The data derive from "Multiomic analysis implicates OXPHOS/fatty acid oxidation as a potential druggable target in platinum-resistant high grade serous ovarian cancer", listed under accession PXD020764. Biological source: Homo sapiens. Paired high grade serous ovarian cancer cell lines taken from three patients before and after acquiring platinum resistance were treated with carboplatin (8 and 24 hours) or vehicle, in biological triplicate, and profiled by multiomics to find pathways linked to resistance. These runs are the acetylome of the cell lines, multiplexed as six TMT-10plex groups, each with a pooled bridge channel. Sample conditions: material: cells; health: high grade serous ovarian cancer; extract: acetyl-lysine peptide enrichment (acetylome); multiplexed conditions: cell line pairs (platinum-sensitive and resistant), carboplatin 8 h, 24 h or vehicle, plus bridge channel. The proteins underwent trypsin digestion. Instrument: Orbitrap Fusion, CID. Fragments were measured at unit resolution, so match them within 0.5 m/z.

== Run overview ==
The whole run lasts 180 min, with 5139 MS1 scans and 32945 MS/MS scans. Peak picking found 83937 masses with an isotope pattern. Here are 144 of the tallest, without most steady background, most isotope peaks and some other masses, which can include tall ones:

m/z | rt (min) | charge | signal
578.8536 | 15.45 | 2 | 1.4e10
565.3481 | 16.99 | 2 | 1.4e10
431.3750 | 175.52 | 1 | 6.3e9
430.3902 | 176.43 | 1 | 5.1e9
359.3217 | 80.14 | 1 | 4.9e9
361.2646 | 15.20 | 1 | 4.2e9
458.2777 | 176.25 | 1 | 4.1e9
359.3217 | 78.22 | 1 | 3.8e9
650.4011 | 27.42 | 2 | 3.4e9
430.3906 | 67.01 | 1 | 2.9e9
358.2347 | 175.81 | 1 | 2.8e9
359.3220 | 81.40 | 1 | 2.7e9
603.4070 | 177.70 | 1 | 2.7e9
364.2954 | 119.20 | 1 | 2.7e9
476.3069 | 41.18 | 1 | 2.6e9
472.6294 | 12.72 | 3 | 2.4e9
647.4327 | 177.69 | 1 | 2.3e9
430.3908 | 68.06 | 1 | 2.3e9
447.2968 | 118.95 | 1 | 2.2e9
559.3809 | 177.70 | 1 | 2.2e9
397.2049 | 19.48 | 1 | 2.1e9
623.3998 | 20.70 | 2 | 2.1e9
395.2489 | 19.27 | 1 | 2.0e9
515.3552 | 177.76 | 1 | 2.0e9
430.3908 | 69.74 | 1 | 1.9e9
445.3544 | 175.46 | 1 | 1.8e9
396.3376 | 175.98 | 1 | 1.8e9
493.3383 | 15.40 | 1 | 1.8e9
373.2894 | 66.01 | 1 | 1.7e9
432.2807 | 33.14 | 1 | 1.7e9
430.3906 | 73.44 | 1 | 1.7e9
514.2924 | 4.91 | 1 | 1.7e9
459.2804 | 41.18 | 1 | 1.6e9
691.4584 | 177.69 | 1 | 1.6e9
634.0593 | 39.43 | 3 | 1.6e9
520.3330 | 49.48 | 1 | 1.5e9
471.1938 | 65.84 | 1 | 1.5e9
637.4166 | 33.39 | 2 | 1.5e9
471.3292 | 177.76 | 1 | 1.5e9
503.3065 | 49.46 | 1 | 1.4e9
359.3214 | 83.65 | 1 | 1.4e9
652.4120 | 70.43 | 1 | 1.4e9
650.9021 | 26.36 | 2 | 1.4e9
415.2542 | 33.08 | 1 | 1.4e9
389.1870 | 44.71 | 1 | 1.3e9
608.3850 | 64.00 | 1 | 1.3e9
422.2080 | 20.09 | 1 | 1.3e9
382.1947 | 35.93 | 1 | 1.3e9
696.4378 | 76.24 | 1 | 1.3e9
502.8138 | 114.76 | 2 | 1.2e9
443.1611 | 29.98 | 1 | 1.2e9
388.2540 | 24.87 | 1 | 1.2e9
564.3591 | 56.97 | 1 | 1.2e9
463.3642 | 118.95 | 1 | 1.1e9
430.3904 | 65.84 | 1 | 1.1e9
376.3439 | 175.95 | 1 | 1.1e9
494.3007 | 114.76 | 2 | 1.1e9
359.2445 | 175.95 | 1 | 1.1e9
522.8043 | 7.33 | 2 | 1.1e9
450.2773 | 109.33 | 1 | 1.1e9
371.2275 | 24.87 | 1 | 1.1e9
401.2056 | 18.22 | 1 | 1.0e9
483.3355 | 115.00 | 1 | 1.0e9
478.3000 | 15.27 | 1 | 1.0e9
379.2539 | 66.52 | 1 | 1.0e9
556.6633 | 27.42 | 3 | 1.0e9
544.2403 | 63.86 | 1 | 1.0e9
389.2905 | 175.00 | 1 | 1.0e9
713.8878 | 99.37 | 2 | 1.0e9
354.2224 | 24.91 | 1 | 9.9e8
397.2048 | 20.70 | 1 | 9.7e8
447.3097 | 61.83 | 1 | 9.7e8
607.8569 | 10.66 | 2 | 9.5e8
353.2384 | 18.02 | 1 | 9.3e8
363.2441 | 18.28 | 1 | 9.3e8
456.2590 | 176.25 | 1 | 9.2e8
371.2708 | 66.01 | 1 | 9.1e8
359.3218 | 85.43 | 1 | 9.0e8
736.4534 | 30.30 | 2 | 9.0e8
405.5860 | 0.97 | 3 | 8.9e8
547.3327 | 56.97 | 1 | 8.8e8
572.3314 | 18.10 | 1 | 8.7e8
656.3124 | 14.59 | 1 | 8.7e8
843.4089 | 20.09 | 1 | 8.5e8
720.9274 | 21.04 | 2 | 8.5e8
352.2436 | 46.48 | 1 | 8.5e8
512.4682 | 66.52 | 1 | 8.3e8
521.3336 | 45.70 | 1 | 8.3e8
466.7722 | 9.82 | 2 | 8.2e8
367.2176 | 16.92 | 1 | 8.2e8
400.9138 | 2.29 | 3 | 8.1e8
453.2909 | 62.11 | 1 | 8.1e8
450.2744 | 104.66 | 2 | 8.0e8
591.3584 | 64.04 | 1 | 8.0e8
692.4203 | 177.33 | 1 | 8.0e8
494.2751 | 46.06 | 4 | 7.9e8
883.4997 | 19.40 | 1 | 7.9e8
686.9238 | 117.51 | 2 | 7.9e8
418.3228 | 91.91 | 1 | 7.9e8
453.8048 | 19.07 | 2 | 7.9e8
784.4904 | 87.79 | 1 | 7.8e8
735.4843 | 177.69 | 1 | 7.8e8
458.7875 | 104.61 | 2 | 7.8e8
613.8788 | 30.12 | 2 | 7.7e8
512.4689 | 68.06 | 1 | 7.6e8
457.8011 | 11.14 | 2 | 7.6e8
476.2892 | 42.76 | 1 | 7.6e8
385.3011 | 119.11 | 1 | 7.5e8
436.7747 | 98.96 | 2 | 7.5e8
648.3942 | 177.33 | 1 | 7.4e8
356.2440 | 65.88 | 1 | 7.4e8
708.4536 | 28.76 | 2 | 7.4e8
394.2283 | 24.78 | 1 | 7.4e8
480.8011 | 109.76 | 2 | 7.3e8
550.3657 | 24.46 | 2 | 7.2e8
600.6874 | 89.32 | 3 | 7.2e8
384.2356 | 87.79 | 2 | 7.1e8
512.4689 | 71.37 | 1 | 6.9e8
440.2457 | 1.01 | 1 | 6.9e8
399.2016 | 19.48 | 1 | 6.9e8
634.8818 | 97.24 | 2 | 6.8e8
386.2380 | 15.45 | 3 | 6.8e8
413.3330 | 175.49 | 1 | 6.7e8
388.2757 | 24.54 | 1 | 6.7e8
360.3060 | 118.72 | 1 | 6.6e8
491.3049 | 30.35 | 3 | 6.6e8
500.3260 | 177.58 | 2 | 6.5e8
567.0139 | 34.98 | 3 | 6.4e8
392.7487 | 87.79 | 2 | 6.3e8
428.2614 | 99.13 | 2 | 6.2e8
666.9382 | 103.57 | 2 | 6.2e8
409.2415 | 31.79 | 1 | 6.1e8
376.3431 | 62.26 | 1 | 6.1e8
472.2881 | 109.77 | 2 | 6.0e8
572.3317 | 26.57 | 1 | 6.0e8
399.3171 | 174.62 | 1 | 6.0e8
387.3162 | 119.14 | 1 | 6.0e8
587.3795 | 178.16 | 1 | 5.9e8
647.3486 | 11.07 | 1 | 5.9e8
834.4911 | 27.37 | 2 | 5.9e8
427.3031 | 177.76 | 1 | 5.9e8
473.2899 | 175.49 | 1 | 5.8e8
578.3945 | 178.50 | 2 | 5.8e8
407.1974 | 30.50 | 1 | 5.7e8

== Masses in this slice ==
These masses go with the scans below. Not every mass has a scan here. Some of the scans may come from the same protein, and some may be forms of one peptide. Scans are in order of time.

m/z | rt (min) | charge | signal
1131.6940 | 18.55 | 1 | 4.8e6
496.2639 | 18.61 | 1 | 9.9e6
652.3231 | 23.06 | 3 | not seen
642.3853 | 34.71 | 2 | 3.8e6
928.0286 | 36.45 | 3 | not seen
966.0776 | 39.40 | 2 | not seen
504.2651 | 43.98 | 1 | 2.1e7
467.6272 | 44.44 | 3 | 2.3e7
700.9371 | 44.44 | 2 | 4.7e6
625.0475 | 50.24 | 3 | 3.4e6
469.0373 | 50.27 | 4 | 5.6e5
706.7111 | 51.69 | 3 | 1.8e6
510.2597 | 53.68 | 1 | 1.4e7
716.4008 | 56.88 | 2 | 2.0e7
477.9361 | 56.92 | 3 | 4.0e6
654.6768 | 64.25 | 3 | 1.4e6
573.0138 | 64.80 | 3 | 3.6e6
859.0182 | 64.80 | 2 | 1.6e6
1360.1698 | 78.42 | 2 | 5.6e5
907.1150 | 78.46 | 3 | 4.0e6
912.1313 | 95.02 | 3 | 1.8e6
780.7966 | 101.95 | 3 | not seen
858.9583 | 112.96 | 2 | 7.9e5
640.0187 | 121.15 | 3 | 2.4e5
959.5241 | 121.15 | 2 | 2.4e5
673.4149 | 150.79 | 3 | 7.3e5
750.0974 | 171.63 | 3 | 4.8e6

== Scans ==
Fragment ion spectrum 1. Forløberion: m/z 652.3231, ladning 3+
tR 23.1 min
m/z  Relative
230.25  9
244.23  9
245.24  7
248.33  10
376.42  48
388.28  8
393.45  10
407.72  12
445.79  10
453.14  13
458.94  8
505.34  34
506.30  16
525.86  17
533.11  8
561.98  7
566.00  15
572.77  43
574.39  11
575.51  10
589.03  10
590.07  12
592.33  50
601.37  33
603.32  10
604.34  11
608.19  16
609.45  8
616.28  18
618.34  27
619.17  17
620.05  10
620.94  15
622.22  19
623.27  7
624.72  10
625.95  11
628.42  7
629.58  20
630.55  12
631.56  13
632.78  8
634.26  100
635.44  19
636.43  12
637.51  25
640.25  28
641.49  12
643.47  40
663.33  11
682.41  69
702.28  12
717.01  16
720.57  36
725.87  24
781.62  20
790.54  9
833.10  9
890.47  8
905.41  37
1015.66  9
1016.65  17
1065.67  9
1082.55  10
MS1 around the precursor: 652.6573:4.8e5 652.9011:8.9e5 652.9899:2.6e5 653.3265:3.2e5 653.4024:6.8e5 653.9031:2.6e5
Sequence: [+229.1629]-C[+57.0215]AQGC[+57.0215]VC[+57.0215]K[+42.0106]GASEK[+229.1629], 0.99
Protein: Metallothionein-1E (MT1E, P04732) (or a close relative)
Peak assignments:
376.42 → y1
445.79 → y6++
453.14 → b6++
505.34 → y2
506.30 → y2 13C
525.86 → y7++
533.11 → b7++
574.39 → y3-H2O
592.33 → y3
609.45 → b8-H2O++
618.34 → b8++ or a4
628.42 → b4-H2O
663.33 → y4
682.41 → b10++
717.01 → b11-H2O++
720.57 → y5
725.87 → b11++
790.54 → b12++
890.47 → y6
905.41 → b6

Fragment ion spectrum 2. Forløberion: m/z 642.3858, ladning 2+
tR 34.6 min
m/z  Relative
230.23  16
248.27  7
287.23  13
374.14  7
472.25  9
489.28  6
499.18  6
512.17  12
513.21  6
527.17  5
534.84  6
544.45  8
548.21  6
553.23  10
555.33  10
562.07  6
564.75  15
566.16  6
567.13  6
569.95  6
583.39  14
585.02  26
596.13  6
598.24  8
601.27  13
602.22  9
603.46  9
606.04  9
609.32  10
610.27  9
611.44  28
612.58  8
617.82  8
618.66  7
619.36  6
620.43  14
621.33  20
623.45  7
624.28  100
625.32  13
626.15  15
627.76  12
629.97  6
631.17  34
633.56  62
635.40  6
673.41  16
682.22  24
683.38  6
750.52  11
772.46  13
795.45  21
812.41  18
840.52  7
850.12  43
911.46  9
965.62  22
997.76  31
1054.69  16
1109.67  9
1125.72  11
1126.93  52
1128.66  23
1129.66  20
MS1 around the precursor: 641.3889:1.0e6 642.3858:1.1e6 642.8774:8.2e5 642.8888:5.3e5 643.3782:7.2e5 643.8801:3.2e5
Sequence: [+229.1629]-GPQVALK[+42.0106]GSR, 0.99
Protein: Neuroblast differentiation-associated protein AHNAK (AHNAK, Q09666)
Peak assignments:
287.23 → b1
472.25 → y4-NH3
489.28 → y4
555.33 → b9++
583.39 → a4
611.44 → b4
612.58 → b4 13C
633.56 → parent-H2O++
673.41 → y6
772.46 → y7
795.45 → b6
965.62 → b7
997.76 → y9
1109.67 → b9

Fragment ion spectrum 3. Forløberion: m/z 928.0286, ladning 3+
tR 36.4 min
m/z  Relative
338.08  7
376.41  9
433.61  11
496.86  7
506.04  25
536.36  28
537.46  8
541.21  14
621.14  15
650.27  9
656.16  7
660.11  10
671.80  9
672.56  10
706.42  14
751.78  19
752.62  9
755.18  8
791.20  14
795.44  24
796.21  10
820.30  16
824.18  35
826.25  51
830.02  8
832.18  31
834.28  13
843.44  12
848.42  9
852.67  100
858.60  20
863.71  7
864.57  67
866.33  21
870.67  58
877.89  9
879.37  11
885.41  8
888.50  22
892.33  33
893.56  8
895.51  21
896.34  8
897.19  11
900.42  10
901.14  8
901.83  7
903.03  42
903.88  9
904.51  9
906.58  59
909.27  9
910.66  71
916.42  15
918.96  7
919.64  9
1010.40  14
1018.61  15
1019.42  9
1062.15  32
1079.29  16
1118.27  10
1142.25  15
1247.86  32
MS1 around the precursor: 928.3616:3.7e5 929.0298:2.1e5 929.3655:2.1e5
Sequence: [+42.0106]-MDPNC[+57.0215]SC[+57.0215]ATGGSC[+57.0215]TC[+57.0215]AGSC[+57.0215]K[+42.0106]C[+57.0215]K[+229.1629], 0.99
Protein: Metallothionein-1E (MT1E, P04732)
Peak assignments:
376.41 → y1
536.36 → y2
537.46 → y2 13C
541.21 → y7++
660.11 → b5
671.80 → y9++
706.42 → y3
751.78 → y10++
795.44 → y11++
824.18 → y12++
832.18 → y20+++
848.42 → y4-H2O
852.67 → y13++
866.33 → y4
870.67 → y21+++
877.89 → b16-H2O++
903.03 → y14++
906.58 → b17-H2O++
1010.40 → y6
1018.61 → y16++
1062.15 → y17++
1079.29 → b9
1118.27 → b10-H2O
1142.25 → y18++
1247.86 → y20++

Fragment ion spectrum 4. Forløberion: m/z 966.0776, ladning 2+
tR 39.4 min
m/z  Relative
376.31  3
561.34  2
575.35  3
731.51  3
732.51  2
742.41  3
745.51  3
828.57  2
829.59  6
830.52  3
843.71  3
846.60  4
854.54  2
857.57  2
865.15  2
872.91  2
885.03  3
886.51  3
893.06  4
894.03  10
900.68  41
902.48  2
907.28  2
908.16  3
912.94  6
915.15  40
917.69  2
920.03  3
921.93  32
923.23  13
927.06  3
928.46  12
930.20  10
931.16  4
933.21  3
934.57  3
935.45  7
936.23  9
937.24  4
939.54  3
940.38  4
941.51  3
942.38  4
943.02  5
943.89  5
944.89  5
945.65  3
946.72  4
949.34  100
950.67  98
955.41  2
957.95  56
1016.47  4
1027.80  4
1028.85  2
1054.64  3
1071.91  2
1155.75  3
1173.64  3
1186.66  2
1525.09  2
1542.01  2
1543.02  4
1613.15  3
Sequence: [+229.1629]-ISASRAAAARLVGAAASR selected as M+3, 0.30
Protein: Stress-70 protein, mitochondrial (HSPA9, P38646), if the peptide is right
Peak assignments:
886.51 → b7
900.68 → y9
939.54 → b8-H2O
1525.09 → b14

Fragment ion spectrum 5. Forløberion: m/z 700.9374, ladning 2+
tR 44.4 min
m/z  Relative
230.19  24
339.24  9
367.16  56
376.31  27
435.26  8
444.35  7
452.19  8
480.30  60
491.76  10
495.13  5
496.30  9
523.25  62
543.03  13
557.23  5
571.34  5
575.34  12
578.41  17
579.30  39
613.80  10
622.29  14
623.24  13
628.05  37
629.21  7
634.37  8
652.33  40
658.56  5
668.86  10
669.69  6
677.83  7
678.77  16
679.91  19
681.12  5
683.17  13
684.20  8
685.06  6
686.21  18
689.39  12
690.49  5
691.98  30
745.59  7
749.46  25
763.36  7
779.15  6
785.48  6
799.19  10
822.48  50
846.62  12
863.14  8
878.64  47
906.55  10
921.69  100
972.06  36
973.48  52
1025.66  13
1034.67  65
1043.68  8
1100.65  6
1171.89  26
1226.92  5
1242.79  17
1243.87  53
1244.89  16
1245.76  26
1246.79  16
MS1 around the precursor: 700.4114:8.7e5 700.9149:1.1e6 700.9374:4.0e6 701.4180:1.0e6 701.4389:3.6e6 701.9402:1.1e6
Sequence: [+229.1629]-HIVK[+42.0106]EFK[+229.1629], 0.99
Protein: Stress-70 protein, mitochondrial (HSPA9, P38646)
Peak assignments:
339.24 → a1
367.16 → b1
376.31 → y1
452.19 → a2
480.30 → b2
523.25 → y2
579.30 → b3
634.37 → y3-H2O
652.33 → y3
691.98 → parent-H2O++
749.46 → b4
822.48 → y4
878.64 → b5
921.69 → y5
1025.66 → b6
1034.67 → y6

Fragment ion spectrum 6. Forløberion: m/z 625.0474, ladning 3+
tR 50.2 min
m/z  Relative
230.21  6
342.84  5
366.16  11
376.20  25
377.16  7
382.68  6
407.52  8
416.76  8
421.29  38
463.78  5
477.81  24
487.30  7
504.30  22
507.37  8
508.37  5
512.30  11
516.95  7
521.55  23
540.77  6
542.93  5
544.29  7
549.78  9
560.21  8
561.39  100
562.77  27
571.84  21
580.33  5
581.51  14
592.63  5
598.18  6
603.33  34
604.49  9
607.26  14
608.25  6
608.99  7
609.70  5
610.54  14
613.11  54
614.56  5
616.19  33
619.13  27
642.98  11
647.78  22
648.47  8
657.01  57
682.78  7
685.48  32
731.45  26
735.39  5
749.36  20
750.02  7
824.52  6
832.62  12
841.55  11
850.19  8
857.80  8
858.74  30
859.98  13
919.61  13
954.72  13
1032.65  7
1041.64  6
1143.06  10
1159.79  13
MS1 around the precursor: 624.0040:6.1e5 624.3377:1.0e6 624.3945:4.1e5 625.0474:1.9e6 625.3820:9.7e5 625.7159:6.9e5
Sequence: [+229.1629]-RINVELSTK[+42.0106]GQK[+229.1629], 0.99
Protein: RNA-binding protein 14 (RBM14, Q96PK6)
Peak assignments:
366.16 → y4++
376.20 → y1
377.16 → y1 13C
416.76 → y5++
421.29 → b5++ or y9+++
477.81 → b6++
487.30 → y2-NH3
504.30 → y2
512.30 → b7-H2O++
516.95 → y7++
521.55 → b7++
544.29 → y3-NH3
561.39 → y3
562.77 → b8-H2O++
571.84 → b8++
581.51 → y8++
613.11 → b3
619.13 → parent-H2O+++
647.78 → b9-H2O++
657.01 → b9++
685.48 → b10++
731.45 → y4
749.36 → b11++
824.52 → b5-NH3
832.62 → y5
841.55 → b5
919.61 → y6
954.72 → b6
1032.65 → y7
1041.64 → b7

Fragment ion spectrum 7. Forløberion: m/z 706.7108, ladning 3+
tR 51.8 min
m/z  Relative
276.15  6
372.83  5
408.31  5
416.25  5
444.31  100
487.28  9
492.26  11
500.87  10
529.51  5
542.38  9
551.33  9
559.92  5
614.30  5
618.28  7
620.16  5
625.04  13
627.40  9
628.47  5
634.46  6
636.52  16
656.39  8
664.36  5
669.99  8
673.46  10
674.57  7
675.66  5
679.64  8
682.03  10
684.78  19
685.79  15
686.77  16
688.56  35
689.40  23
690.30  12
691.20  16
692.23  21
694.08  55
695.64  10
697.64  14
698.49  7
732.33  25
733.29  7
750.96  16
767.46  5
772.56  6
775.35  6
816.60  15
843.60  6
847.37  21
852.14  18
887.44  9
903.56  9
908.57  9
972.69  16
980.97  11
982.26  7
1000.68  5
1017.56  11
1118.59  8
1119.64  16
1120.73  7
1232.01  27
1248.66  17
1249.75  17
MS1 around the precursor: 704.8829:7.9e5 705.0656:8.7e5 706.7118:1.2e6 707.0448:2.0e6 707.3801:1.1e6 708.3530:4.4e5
Sequence: [+229.1629]-RETGVDLTK[+42.0106]DNMALQR, 0.99
Protein: Stress-70 protein, mitochondrial (HSPA9, P38646)
Peak assignments:
416.25 → y3
444.31 → b6++
487.28 → y4
542.38 → b8-H2O++
559.92 → y9++
618.28 → y5
627.40 → b9-H2O++
636.52 → b9++
656.39 → b4-NH3
673.46 → b4
694.08 → b10++
732.33 → y6
733.29 → y6 13C
750.96 → b11++
772.56 → b5
816.60 → b12++
847.37 → y7
852.14 → b13++
887.44 → b6
908.57 → b14++
972.69 → b15++
1000.68 → b7
1017.56 → y8
1118.59 → y9

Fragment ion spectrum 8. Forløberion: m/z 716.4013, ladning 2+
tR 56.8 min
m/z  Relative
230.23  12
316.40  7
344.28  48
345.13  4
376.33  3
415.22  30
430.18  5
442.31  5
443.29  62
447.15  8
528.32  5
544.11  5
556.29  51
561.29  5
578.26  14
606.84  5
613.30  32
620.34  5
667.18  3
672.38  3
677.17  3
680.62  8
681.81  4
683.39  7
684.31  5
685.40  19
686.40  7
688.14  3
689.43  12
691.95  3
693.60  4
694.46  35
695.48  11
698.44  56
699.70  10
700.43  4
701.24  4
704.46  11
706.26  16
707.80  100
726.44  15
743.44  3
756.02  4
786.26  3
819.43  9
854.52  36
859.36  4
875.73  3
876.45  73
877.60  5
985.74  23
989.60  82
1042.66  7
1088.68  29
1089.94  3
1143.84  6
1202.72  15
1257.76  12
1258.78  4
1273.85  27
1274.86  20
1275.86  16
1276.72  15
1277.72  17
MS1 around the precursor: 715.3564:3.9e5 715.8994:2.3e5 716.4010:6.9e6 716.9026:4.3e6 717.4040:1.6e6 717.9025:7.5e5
Sequence: [+229.1629]-NVIGLQMGTNR, 0.99
Protein: Transgelin-2 (TAGLN2, P37802)
Peak assignments:
316.40 → a1
344.28 → b1
415.22 → a2
443.29 → b2
447.15 → y4
528.32 → a3
556.29 → b3
561.29 → y5-NH3
578.26 → y5
613.30 → b4
689.43 → y6-NH3
706.26 → y6
707.80 → parent-H2O++
726.44 → b5
819.43 → y7
854.52 → b6
859.36 → y8-NH3
876.45 → y8
877.60 → y8 13C
985.74 → b7
989.60 → y9
1042.66 → b8
1088.68 → y10
1143.84 → b9
1257.76 → b10
1258.78 → b10 13C

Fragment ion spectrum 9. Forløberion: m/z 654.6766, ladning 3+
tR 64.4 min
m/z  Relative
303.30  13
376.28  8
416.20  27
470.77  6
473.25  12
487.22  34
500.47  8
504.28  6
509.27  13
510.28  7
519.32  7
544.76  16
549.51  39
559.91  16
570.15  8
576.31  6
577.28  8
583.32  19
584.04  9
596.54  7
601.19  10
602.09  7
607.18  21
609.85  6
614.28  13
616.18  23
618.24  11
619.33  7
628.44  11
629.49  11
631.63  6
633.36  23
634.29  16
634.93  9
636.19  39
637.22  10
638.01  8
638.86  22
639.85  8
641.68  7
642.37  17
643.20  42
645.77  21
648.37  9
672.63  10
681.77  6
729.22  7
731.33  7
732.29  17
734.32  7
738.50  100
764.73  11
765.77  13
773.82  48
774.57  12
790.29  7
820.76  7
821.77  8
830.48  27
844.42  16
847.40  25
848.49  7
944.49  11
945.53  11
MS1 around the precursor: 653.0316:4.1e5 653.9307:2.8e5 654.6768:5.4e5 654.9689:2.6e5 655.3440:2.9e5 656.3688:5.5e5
Compared with scan 7, the neutral mass is about 156.10 Da lighter. The peaks in common include scan 7's y3, y4, y5, y6, y7 and y9++. Moved by the same mass, divided by the ion's charge: scan 7's b6 to 731.33 (b5 here), b7 to 844.42 (b6 here), b12++ to 738.50 (b11++ here), b13++ to 773.82 (b12++ here), b14++ to 830.48 (b13++ here).
Sequence: [+229.1629]-ETGVDLTK[+42.0106]DNMALQR, 0.99
Protein: Stress-70 protein, mitochondrial (HSPA9, P38646)
Peak assignments:
416.20 → y3
473.25 → b7++
487.22 → y4
509.27 → y8++
549.51 → b8-H2O++
559.91 → y9++
618.24 → y5
731.33 → b5
732.29 → y6
738.50 → b11++
773.82 → b12++
830.48 → b13++
844.42 → b6
847.40 → y7
848.49 → y7 13C

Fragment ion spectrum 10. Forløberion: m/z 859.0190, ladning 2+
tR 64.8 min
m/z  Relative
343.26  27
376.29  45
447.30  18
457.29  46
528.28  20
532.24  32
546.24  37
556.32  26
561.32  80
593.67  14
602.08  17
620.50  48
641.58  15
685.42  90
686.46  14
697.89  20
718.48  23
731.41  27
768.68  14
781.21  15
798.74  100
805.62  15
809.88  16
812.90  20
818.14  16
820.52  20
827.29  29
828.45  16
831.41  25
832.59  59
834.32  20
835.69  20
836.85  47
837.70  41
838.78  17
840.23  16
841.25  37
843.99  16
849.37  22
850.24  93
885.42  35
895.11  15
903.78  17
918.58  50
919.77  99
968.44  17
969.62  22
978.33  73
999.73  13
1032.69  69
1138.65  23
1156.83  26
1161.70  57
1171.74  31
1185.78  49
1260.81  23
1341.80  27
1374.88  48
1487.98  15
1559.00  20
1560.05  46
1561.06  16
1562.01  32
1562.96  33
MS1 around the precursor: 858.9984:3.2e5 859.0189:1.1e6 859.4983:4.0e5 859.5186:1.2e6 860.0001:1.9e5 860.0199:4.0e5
Against scan 6, the neutral mass is about 156.10 Da lighter. Shared peaks include that scan's y1, y3, y4, y5, y6 and y7. Shifted by that mass: that scan's b3 to 457.29 (b2 here), b5 to 685.42 (b4 here), b6 to 798.74 (b5 here), b7 to 885.42 (b6 here).
Sequence: [+229.1629]-INVELSTK[+42.0106]GQK[+229.1629], 0.99
Protein: RNA-binding protein 14 (RBM14, Q96PK6)
Peak assignments:
343.26 → b1
376.29 → y1
457.29 → b2
528.28 → a3
556.32 → b3
561.32 → y3
685.42 → b4
686.46 → b4 13C
731.41 → y4
798.74 → b5
832.59 → y5
850.24 → parent-H2O++
885.42 → b6
919.77 → y6
968.44 → b7-H2O
969.62 → b7-NH3
1032.69 → y7
1138.65 → b8-H2O
1156.83 → b8
1161.70 → y8
1260.81 → y9
1341.80 → b10
1374.88 → y10

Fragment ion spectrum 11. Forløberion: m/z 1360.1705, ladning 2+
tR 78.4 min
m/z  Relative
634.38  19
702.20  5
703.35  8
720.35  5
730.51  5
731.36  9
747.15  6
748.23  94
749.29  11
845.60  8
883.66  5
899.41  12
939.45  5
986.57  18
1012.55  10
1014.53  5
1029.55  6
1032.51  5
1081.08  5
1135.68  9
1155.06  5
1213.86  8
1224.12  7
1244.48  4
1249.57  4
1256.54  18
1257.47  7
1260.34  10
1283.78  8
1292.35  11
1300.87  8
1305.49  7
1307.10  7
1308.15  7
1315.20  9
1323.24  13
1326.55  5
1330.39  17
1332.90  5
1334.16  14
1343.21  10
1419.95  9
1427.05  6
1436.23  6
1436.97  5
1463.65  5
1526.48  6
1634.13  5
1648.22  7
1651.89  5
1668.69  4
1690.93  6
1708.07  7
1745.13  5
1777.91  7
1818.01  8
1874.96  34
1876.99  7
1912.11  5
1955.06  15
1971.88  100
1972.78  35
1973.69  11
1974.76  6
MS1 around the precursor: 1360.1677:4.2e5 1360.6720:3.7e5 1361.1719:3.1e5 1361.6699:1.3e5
Sequence: [+229.1629]-QIYNPPSGK[+42.0106]YSSNLGNFNYER, 0.99
Protein: a variant or close relative of Apoptosis inhibitor 5 (API5, Q9BZZ5)
Peak assignments:
634.38 → b3
720.35 → a4
730.51 → b4-H2O
731.36 → b4-NH3
748.23 → b4
749.29 → b4 13C
845.60 → b5
899.41 → y7
986.57 → y17++
1012.55 → y8 or b7-NH3
1029.55 → b7
1213.86 → y10
1256.54 → b9
1257.47 → b9 13C
1419.95 → b10
1463.65 → y12
1708.07 → b13
1777.91 → y15
1874.96 → y16
1971.88 → y17
1972.78 → y17 13C

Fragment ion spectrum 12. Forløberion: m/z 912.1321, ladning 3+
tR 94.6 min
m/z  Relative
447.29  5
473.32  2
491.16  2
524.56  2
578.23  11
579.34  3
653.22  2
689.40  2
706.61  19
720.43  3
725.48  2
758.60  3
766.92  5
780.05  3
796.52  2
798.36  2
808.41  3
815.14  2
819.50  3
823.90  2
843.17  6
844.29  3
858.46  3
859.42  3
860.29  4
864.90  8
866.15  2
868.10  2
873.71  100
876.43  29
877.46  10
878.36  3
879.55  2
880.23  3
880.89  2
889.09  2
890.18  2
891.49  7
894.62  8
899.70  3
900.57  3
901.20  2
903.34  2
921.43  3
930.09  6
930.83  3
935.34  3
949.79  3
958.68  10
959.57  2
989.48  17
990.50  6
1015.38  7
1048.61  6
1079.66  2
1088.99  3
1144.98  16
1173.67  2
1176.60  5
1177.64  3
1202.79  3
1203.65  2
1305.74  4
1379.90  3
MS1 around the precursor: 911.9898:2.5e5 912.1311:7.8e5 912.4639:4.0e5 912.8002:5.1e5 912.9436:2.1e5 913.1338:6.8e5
Compared with scan 8, this peptide measures about 1302.59 Da heavier. Shared peaks include that scan's y4, y7, y8 and y9.
Sequence: [+229.1629]-NFSDNQLQEGK[+42.0106]NVIGLQMGTNR, 0.99
Protein: Transgelin-2 (TAGLN2, P37802)
Peak assignments:
447.29 → y4
473.32 → b2-H2O
578.23 → y5 or b3
706.61 → y13-H2O++ or y6
766.92 → b11++
780.05 → y14++
819.50 → y7
858.46 → y8-H2O
859.42 → y8-NH3
873.71 → b13++
876.43 → y8
877.46 → y8 13C
900.57 → y16++
930.09 → b14++
935.34 → b6
958.68 → b15++
989.48 → y9
990.50 → y9 13C
1048.61 → b7
1144.98 → b18++
1176.60 → b8
1177.64 → b8 13C
1202.79 → y11
1203.65 → y11 13C
1305.74 → b9

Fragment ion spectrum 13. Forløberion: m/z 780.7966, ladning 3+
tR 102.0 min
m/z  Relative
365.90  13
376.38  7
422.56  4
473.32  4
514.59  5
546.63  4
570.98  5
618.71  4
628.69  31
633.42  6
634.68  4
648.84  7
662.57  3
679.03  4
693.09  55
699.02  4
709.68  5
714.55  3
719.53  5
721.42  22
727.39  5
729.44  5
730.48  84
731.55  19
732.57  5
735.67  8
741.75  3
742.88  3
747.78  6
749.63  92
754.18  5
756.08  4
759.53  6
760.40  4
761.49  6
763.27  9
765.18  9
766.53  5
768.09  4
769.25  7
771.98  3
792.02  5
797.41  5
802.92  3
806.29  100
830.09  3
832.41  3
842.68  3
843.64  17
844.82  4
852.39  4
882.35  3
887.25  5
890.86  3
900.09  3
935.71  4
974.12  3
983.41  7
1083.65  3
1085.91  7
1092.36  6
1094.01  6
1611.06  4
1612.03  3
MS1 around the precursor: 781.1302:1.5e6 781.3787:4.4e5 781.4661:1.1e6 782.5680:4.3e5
Sequence: [+229.1629]-RC[+57.0215]ATPVIIDEILPSK[+42.0106]K[+229.1629], 0.99
Protein: Targeting protein for Xklp2 (TPX2, Q9ULW0)
Peak assignments:
365.90 → y4++
376.38 → y1
570.98 → b8++
628.69 → b9++
633.42 → y3
693.09 → b10++
730.48 → y4
731.55 → y4 13C
749.63 → b11++
763.27 → y11++
806.29 → b12++
843.64 → y5
844.82 → y5 13C
983.41 → b15++
1085.91 → y7
1611.06 → b12
1612.03 → b12 13C

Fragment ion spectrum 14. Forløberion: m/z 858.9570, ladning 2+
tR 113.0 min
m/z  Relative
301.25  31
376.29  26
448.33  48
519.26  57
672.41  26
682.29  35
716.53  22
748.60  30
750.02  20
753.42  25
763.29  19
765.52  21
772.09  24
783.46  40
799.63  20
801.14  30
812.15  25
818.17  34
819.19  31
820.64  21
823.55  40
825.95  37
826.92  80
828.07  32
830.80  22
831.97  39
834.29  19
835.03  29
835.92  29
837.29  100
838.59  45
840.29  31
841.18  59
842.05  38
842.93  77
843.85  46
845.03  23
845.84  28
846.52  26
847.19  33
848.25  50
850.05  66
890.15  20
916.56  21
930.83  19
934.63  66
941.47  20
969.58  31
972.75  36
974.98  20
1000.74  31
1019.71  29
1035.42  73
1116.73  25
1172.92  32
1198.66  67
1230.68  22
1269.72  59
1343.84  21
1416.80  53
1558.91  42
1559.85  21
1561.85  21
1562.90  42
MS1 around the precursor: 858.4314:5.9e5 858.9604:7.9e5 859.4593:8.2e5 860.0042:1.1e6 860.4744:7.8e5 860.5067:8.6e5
Sequence: [+229.1629]-AFAYTWFNLQAR, 0.99
Protein: Nuclear factor 1 C-type (NFIC, P08651) (or a close relative)
Peak assignments:
301.25 → b1
448.33 → b2
519.26 → b3
682.29 → b4
748.60 → y6
765.52 → b5-H2O
783.46 → b5
850.05 → parent-H2O++
916.56 → y7-H2O
934.63 → y7
969.58 → b6
1035.42 → y8
1116.73 → b7
1198.66 → y9
1230.68 → b8
1269.72 → y10
1343.84 → b9
1416.80 → y11

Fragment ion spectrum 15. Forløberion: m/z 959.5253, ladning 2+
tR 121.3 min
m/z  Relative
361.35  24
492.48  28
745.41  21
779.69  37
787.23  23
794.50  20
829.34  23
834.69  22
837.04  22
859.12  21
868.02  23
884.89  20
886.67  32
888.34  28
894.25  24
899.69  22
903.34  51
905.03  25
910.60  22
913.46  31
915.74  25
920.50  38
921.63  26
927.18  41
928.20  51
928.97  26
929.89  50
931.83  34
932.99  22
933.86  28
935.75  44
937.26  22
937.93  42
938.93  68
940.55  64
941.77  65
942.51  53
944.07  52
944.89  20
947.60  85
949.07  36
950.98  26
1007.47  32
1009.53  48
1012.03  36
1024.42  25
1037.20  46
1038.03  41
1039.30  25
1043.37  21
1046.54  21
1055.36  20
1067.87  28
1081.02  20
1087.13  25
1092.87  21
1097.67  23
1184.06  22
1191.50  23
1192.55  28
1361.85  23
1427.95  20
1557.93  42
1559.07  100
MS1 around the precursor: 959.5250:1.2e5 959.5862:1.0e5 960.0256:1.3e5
Sequence: [+229.1629]-MPK[+42.0106]VQQTVQDLFGR, 0.90
Protein: Stress-70 protein, mitochondrial (HSPA9, P38646)
Peak assignments:
361.35 → b1
492.48 → y4
779.69 → y13++
834.69 → y7
935.75 → y8
1046.54 → y9-NH3
1191.50 → y10
1557.93 → y13

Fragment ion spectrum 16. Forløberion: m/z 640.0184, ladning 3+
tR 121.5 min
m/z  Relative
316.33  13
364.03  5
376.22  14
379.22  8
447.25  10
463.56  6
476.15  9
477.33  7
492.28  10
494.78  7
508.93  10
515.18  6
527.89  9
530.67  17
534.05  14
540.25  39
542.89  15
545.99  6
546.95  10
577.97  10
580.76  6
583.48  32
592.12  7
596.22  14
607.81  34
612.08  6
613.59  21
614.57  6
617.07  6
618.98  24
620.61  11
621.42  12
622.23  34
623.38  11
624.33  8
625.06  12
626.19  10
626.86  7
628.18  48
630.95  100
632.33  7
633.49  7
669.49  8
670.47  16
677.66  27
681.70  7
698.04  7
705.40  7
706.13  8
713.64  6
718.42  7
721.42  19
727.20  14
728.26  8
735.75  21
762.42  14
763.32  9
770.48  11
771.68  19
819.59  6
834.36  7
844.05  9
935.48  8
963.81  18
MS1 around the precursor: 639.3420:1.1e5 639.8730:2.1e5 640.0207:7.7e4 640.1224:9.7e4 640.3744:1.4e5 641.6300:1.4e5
Sequence: [+229.1629]-MPK[+42.0106]VQQTVQDLFGR, 0.99
Protein: Stress-70 protein, mitochondrial (HSPA9, P38646)
Peak assignments:
379.22 → y3
492.28 → y4
534.05 → b7-H2O++
542.89 → b7++
583.48 → b8-H2O++
628.18 → b3
718.42 → y6-NH3
770.48 → b11++ or y13-H2O++
844.05 → b12++
935.48 → y8

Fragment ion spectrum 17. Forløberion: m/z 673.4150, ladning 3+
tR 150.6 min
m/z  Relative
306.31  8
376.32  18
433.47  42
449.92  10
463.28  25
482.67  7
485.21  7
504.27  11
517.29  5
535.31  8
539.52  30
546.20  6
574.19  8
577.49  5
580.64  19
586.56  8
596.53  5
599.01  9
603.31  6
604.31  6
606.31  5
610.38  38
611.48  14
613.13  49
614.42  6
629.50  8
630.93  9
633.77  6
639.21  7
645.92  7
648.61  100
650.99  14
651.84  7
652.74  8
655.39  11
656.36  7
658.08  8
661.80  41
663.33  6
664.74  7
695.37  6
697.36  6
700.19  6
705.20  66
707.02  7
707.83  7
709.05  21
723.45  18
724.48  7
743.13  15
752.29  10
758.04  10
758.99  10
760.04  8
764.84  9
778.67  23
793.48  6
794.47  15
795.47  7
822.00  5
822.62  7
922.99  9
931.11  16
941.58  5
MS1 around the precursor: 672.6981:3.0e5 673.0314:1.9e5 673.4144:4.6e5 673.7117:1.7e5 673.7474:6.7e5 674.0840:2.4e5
Sequence: [+229.1629]-K[+229.1629]YDVLFALFSK[+229.1629], 0.99
Protein: Retinoblastoma-associated protein (RB1, P06400)
Peak assignments:
376.32 → y1
433.47 → b3++
463.28 → y2
539.52 → b5++
577.49 → y8++
610.38 → y3
611.48 → y3 13C
613.13 → b6++
648.61 → b7++
705.20 → b8++
723.45 → y4
724.48 → y4 13C
778.67 → b9++
794.47 → y5
795.47 → y5 13C
822.00 → b10++
941.58 → y6

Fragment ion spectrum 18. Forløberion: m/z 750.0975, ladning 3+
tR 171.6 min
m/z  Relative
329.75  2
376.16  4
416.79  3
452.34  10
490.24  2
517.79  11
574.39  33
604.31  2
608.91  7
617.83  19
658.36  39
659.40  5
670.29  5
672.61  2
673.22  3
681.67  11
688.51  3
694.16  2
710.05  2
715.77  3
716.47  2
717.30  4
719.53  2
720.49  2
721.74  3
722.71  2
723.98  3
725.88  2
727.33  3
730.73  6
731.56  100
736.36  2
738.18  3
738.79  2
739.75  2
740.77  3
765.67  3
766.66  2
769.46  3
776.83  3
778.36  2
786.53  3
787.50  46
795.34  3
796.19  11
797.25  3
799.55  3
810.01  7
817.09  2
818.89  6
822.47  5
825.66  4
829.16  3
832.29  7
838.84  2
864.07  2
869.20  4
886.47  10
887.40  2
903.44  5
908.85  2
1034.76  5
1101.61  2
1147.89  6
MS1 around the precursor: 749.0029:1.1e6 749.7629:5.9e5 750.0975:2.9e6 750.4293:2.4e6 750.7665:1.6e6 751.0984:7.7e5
Sequence: [+229.1629]-TAAFVLAMLSQVEPANK[+229.1629], 0.99
Protein: ATP-dependent RNA helicase DDX19B (DDX19B, Q9UMR2)
Peak assignments:
376.16 → y1
452.34 → b7++
490.24 → y2
517.79 → b8++
574.39 → b9++
617.83 → b10++
658.36 → y4
659.40 → y4 13C
681.67 → b11++
719.53 → b5
731.56 → b12++
787.50 → y5
796.19 → b13++
886.47 → y6
887.40 → y6 13C
903.44 → b7
1101.61 → y8

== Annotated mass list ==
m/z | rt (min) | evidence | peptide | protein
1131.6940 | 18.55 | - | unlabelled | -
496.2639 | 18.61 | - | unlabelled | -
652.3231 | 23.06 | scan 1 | [+229.1629]-C[+57.0215]AQGC[+57.0215]VC[+57.0215]K[+42.0106]GASEK[+229.1629] | MT1E (or a close relative)
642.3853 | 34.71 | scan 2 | [+229.1629]-GPQVALK[+42.0106]GSR | AHNAK
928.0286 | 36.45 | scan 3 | [+42.0106]-MDPNC[+57.0215]SC[+57.0215]ATGGSC[+57.0215]TC[+57.0215]AGSC[+57.0215]K[+42.0106]C[+57.0215]K[+229.1629] | MT1E
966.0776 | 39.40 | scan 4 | [+229.1629]-ISASRAAAARLVGAAASR selected as M+3 (only a guess) | HSPA9, if the peptide is right
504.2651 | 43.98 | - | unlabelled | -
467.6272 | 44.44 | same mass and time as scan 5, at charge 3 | [+229.1629]-HIVK[+42.0106]EFK[+229.1629] | HSPA9
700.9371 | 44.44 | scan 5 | [+229.1629]-HIVK[+42.0106]EFK[+229.1629] | HSPA9
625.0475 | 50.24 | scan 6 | [+229.1629]-RINVELSTK[+42.0106]GQK[+229.1629] | RBM14
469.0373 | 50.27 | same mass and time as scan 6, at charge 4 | [+229.1629]-RINVELSTK[+42.0106]GQK[+229.1629] | RBM14
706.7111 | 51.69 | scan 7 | [+229.1629]-RETGVDLTK[+42.0106]DNMALQR | HSPA9
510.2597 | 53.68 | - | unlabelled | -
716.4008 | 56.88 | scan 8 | [+229.1629]-NVIGLQMGTNR | TAGLN2
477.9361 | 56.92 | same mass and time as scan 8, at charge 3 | [+229.1629]-NVIGLQMGTNR | TAGLN2
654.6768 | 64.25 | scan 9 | [+229.1629]-ETGVDLTK[+42.0106]DNMALQR | HSPA9
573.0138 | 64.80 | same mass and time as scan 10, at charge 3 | [+229.1629]-INVELSTK[+42.0106]GQK[+229.1629] | RBM14
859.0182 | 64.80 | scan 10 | [+229.1629]-INVELSTK[+42.0106]GQK[+229.1629] | RBM14
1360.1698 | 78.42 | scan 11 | [+229.1629]-QIYNPPSGK[+42.0106]YSSNLGNFNYER | a variant or close relative of API5
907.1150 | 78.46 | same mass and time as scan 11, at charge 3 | [+229.1629]-QIYNPPSGK[+42.0106]YSSNLGNFNYER | a variant or close relative of API5
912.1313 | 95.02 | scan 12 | [+229.1629]-NFSDNQLQEGK[+42.0106]NVIGLQMGTNR | TAGLN2
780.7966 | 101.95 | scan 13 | [+229.1629]-RC[+57.0215]ATPVIIDEILPSK[+42.0106]K[+229.1629] | TPX2
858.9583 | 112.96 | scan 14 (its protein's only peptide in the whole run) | [+229.1629]-AFAYTWFNLQAR | NFIC (or a close relative) (rests on one peptide)
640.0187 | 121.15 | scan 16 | [+229.1629]-MPK[+42.0106]VQQTVQDLFGR | HSPA9
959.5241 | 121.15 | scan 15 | [+229.1629]-MPK[+42.0106]VQQTVQDLFGR | HSPA9
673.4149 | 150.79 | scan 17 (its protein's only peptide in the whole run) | [+229.1629]-K[+229.1629]YDVLFALFSK[+229.1629] | RB1 (rests on one peptide)
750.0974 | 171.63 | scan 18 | [+229.1629]-TAAFVLAMLSQVEPANK[+229.1629] | DDX19B

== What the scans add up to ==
- Scans 1 and 3: 2 peptides of Metallothionein-1E (MT1E, P04732). These scans cover residues 1-22 and 44-56 of its 61 residues. 1 of the peptides could also come from a close relative.
- Scans 5, 7, 9, 15 and 16: 4 peptides of Stress-70 protein, mitochondrial (HSPA9, P38646). These scans cover residues 285-307 and 392-405 of its 679 residues. Scan 4 may belong here too.
- Scans 6 and 10: 2 peptides of RNA-binding protein 14 (RBM14, Q96PK6). These scans cover residues 141-152 of its 669 residues.
- Scans 8 and 12: 2 peptides of Transgelin-2 (TAGLN2, P37802). These scans cover residues 161-182 of its 199 residues.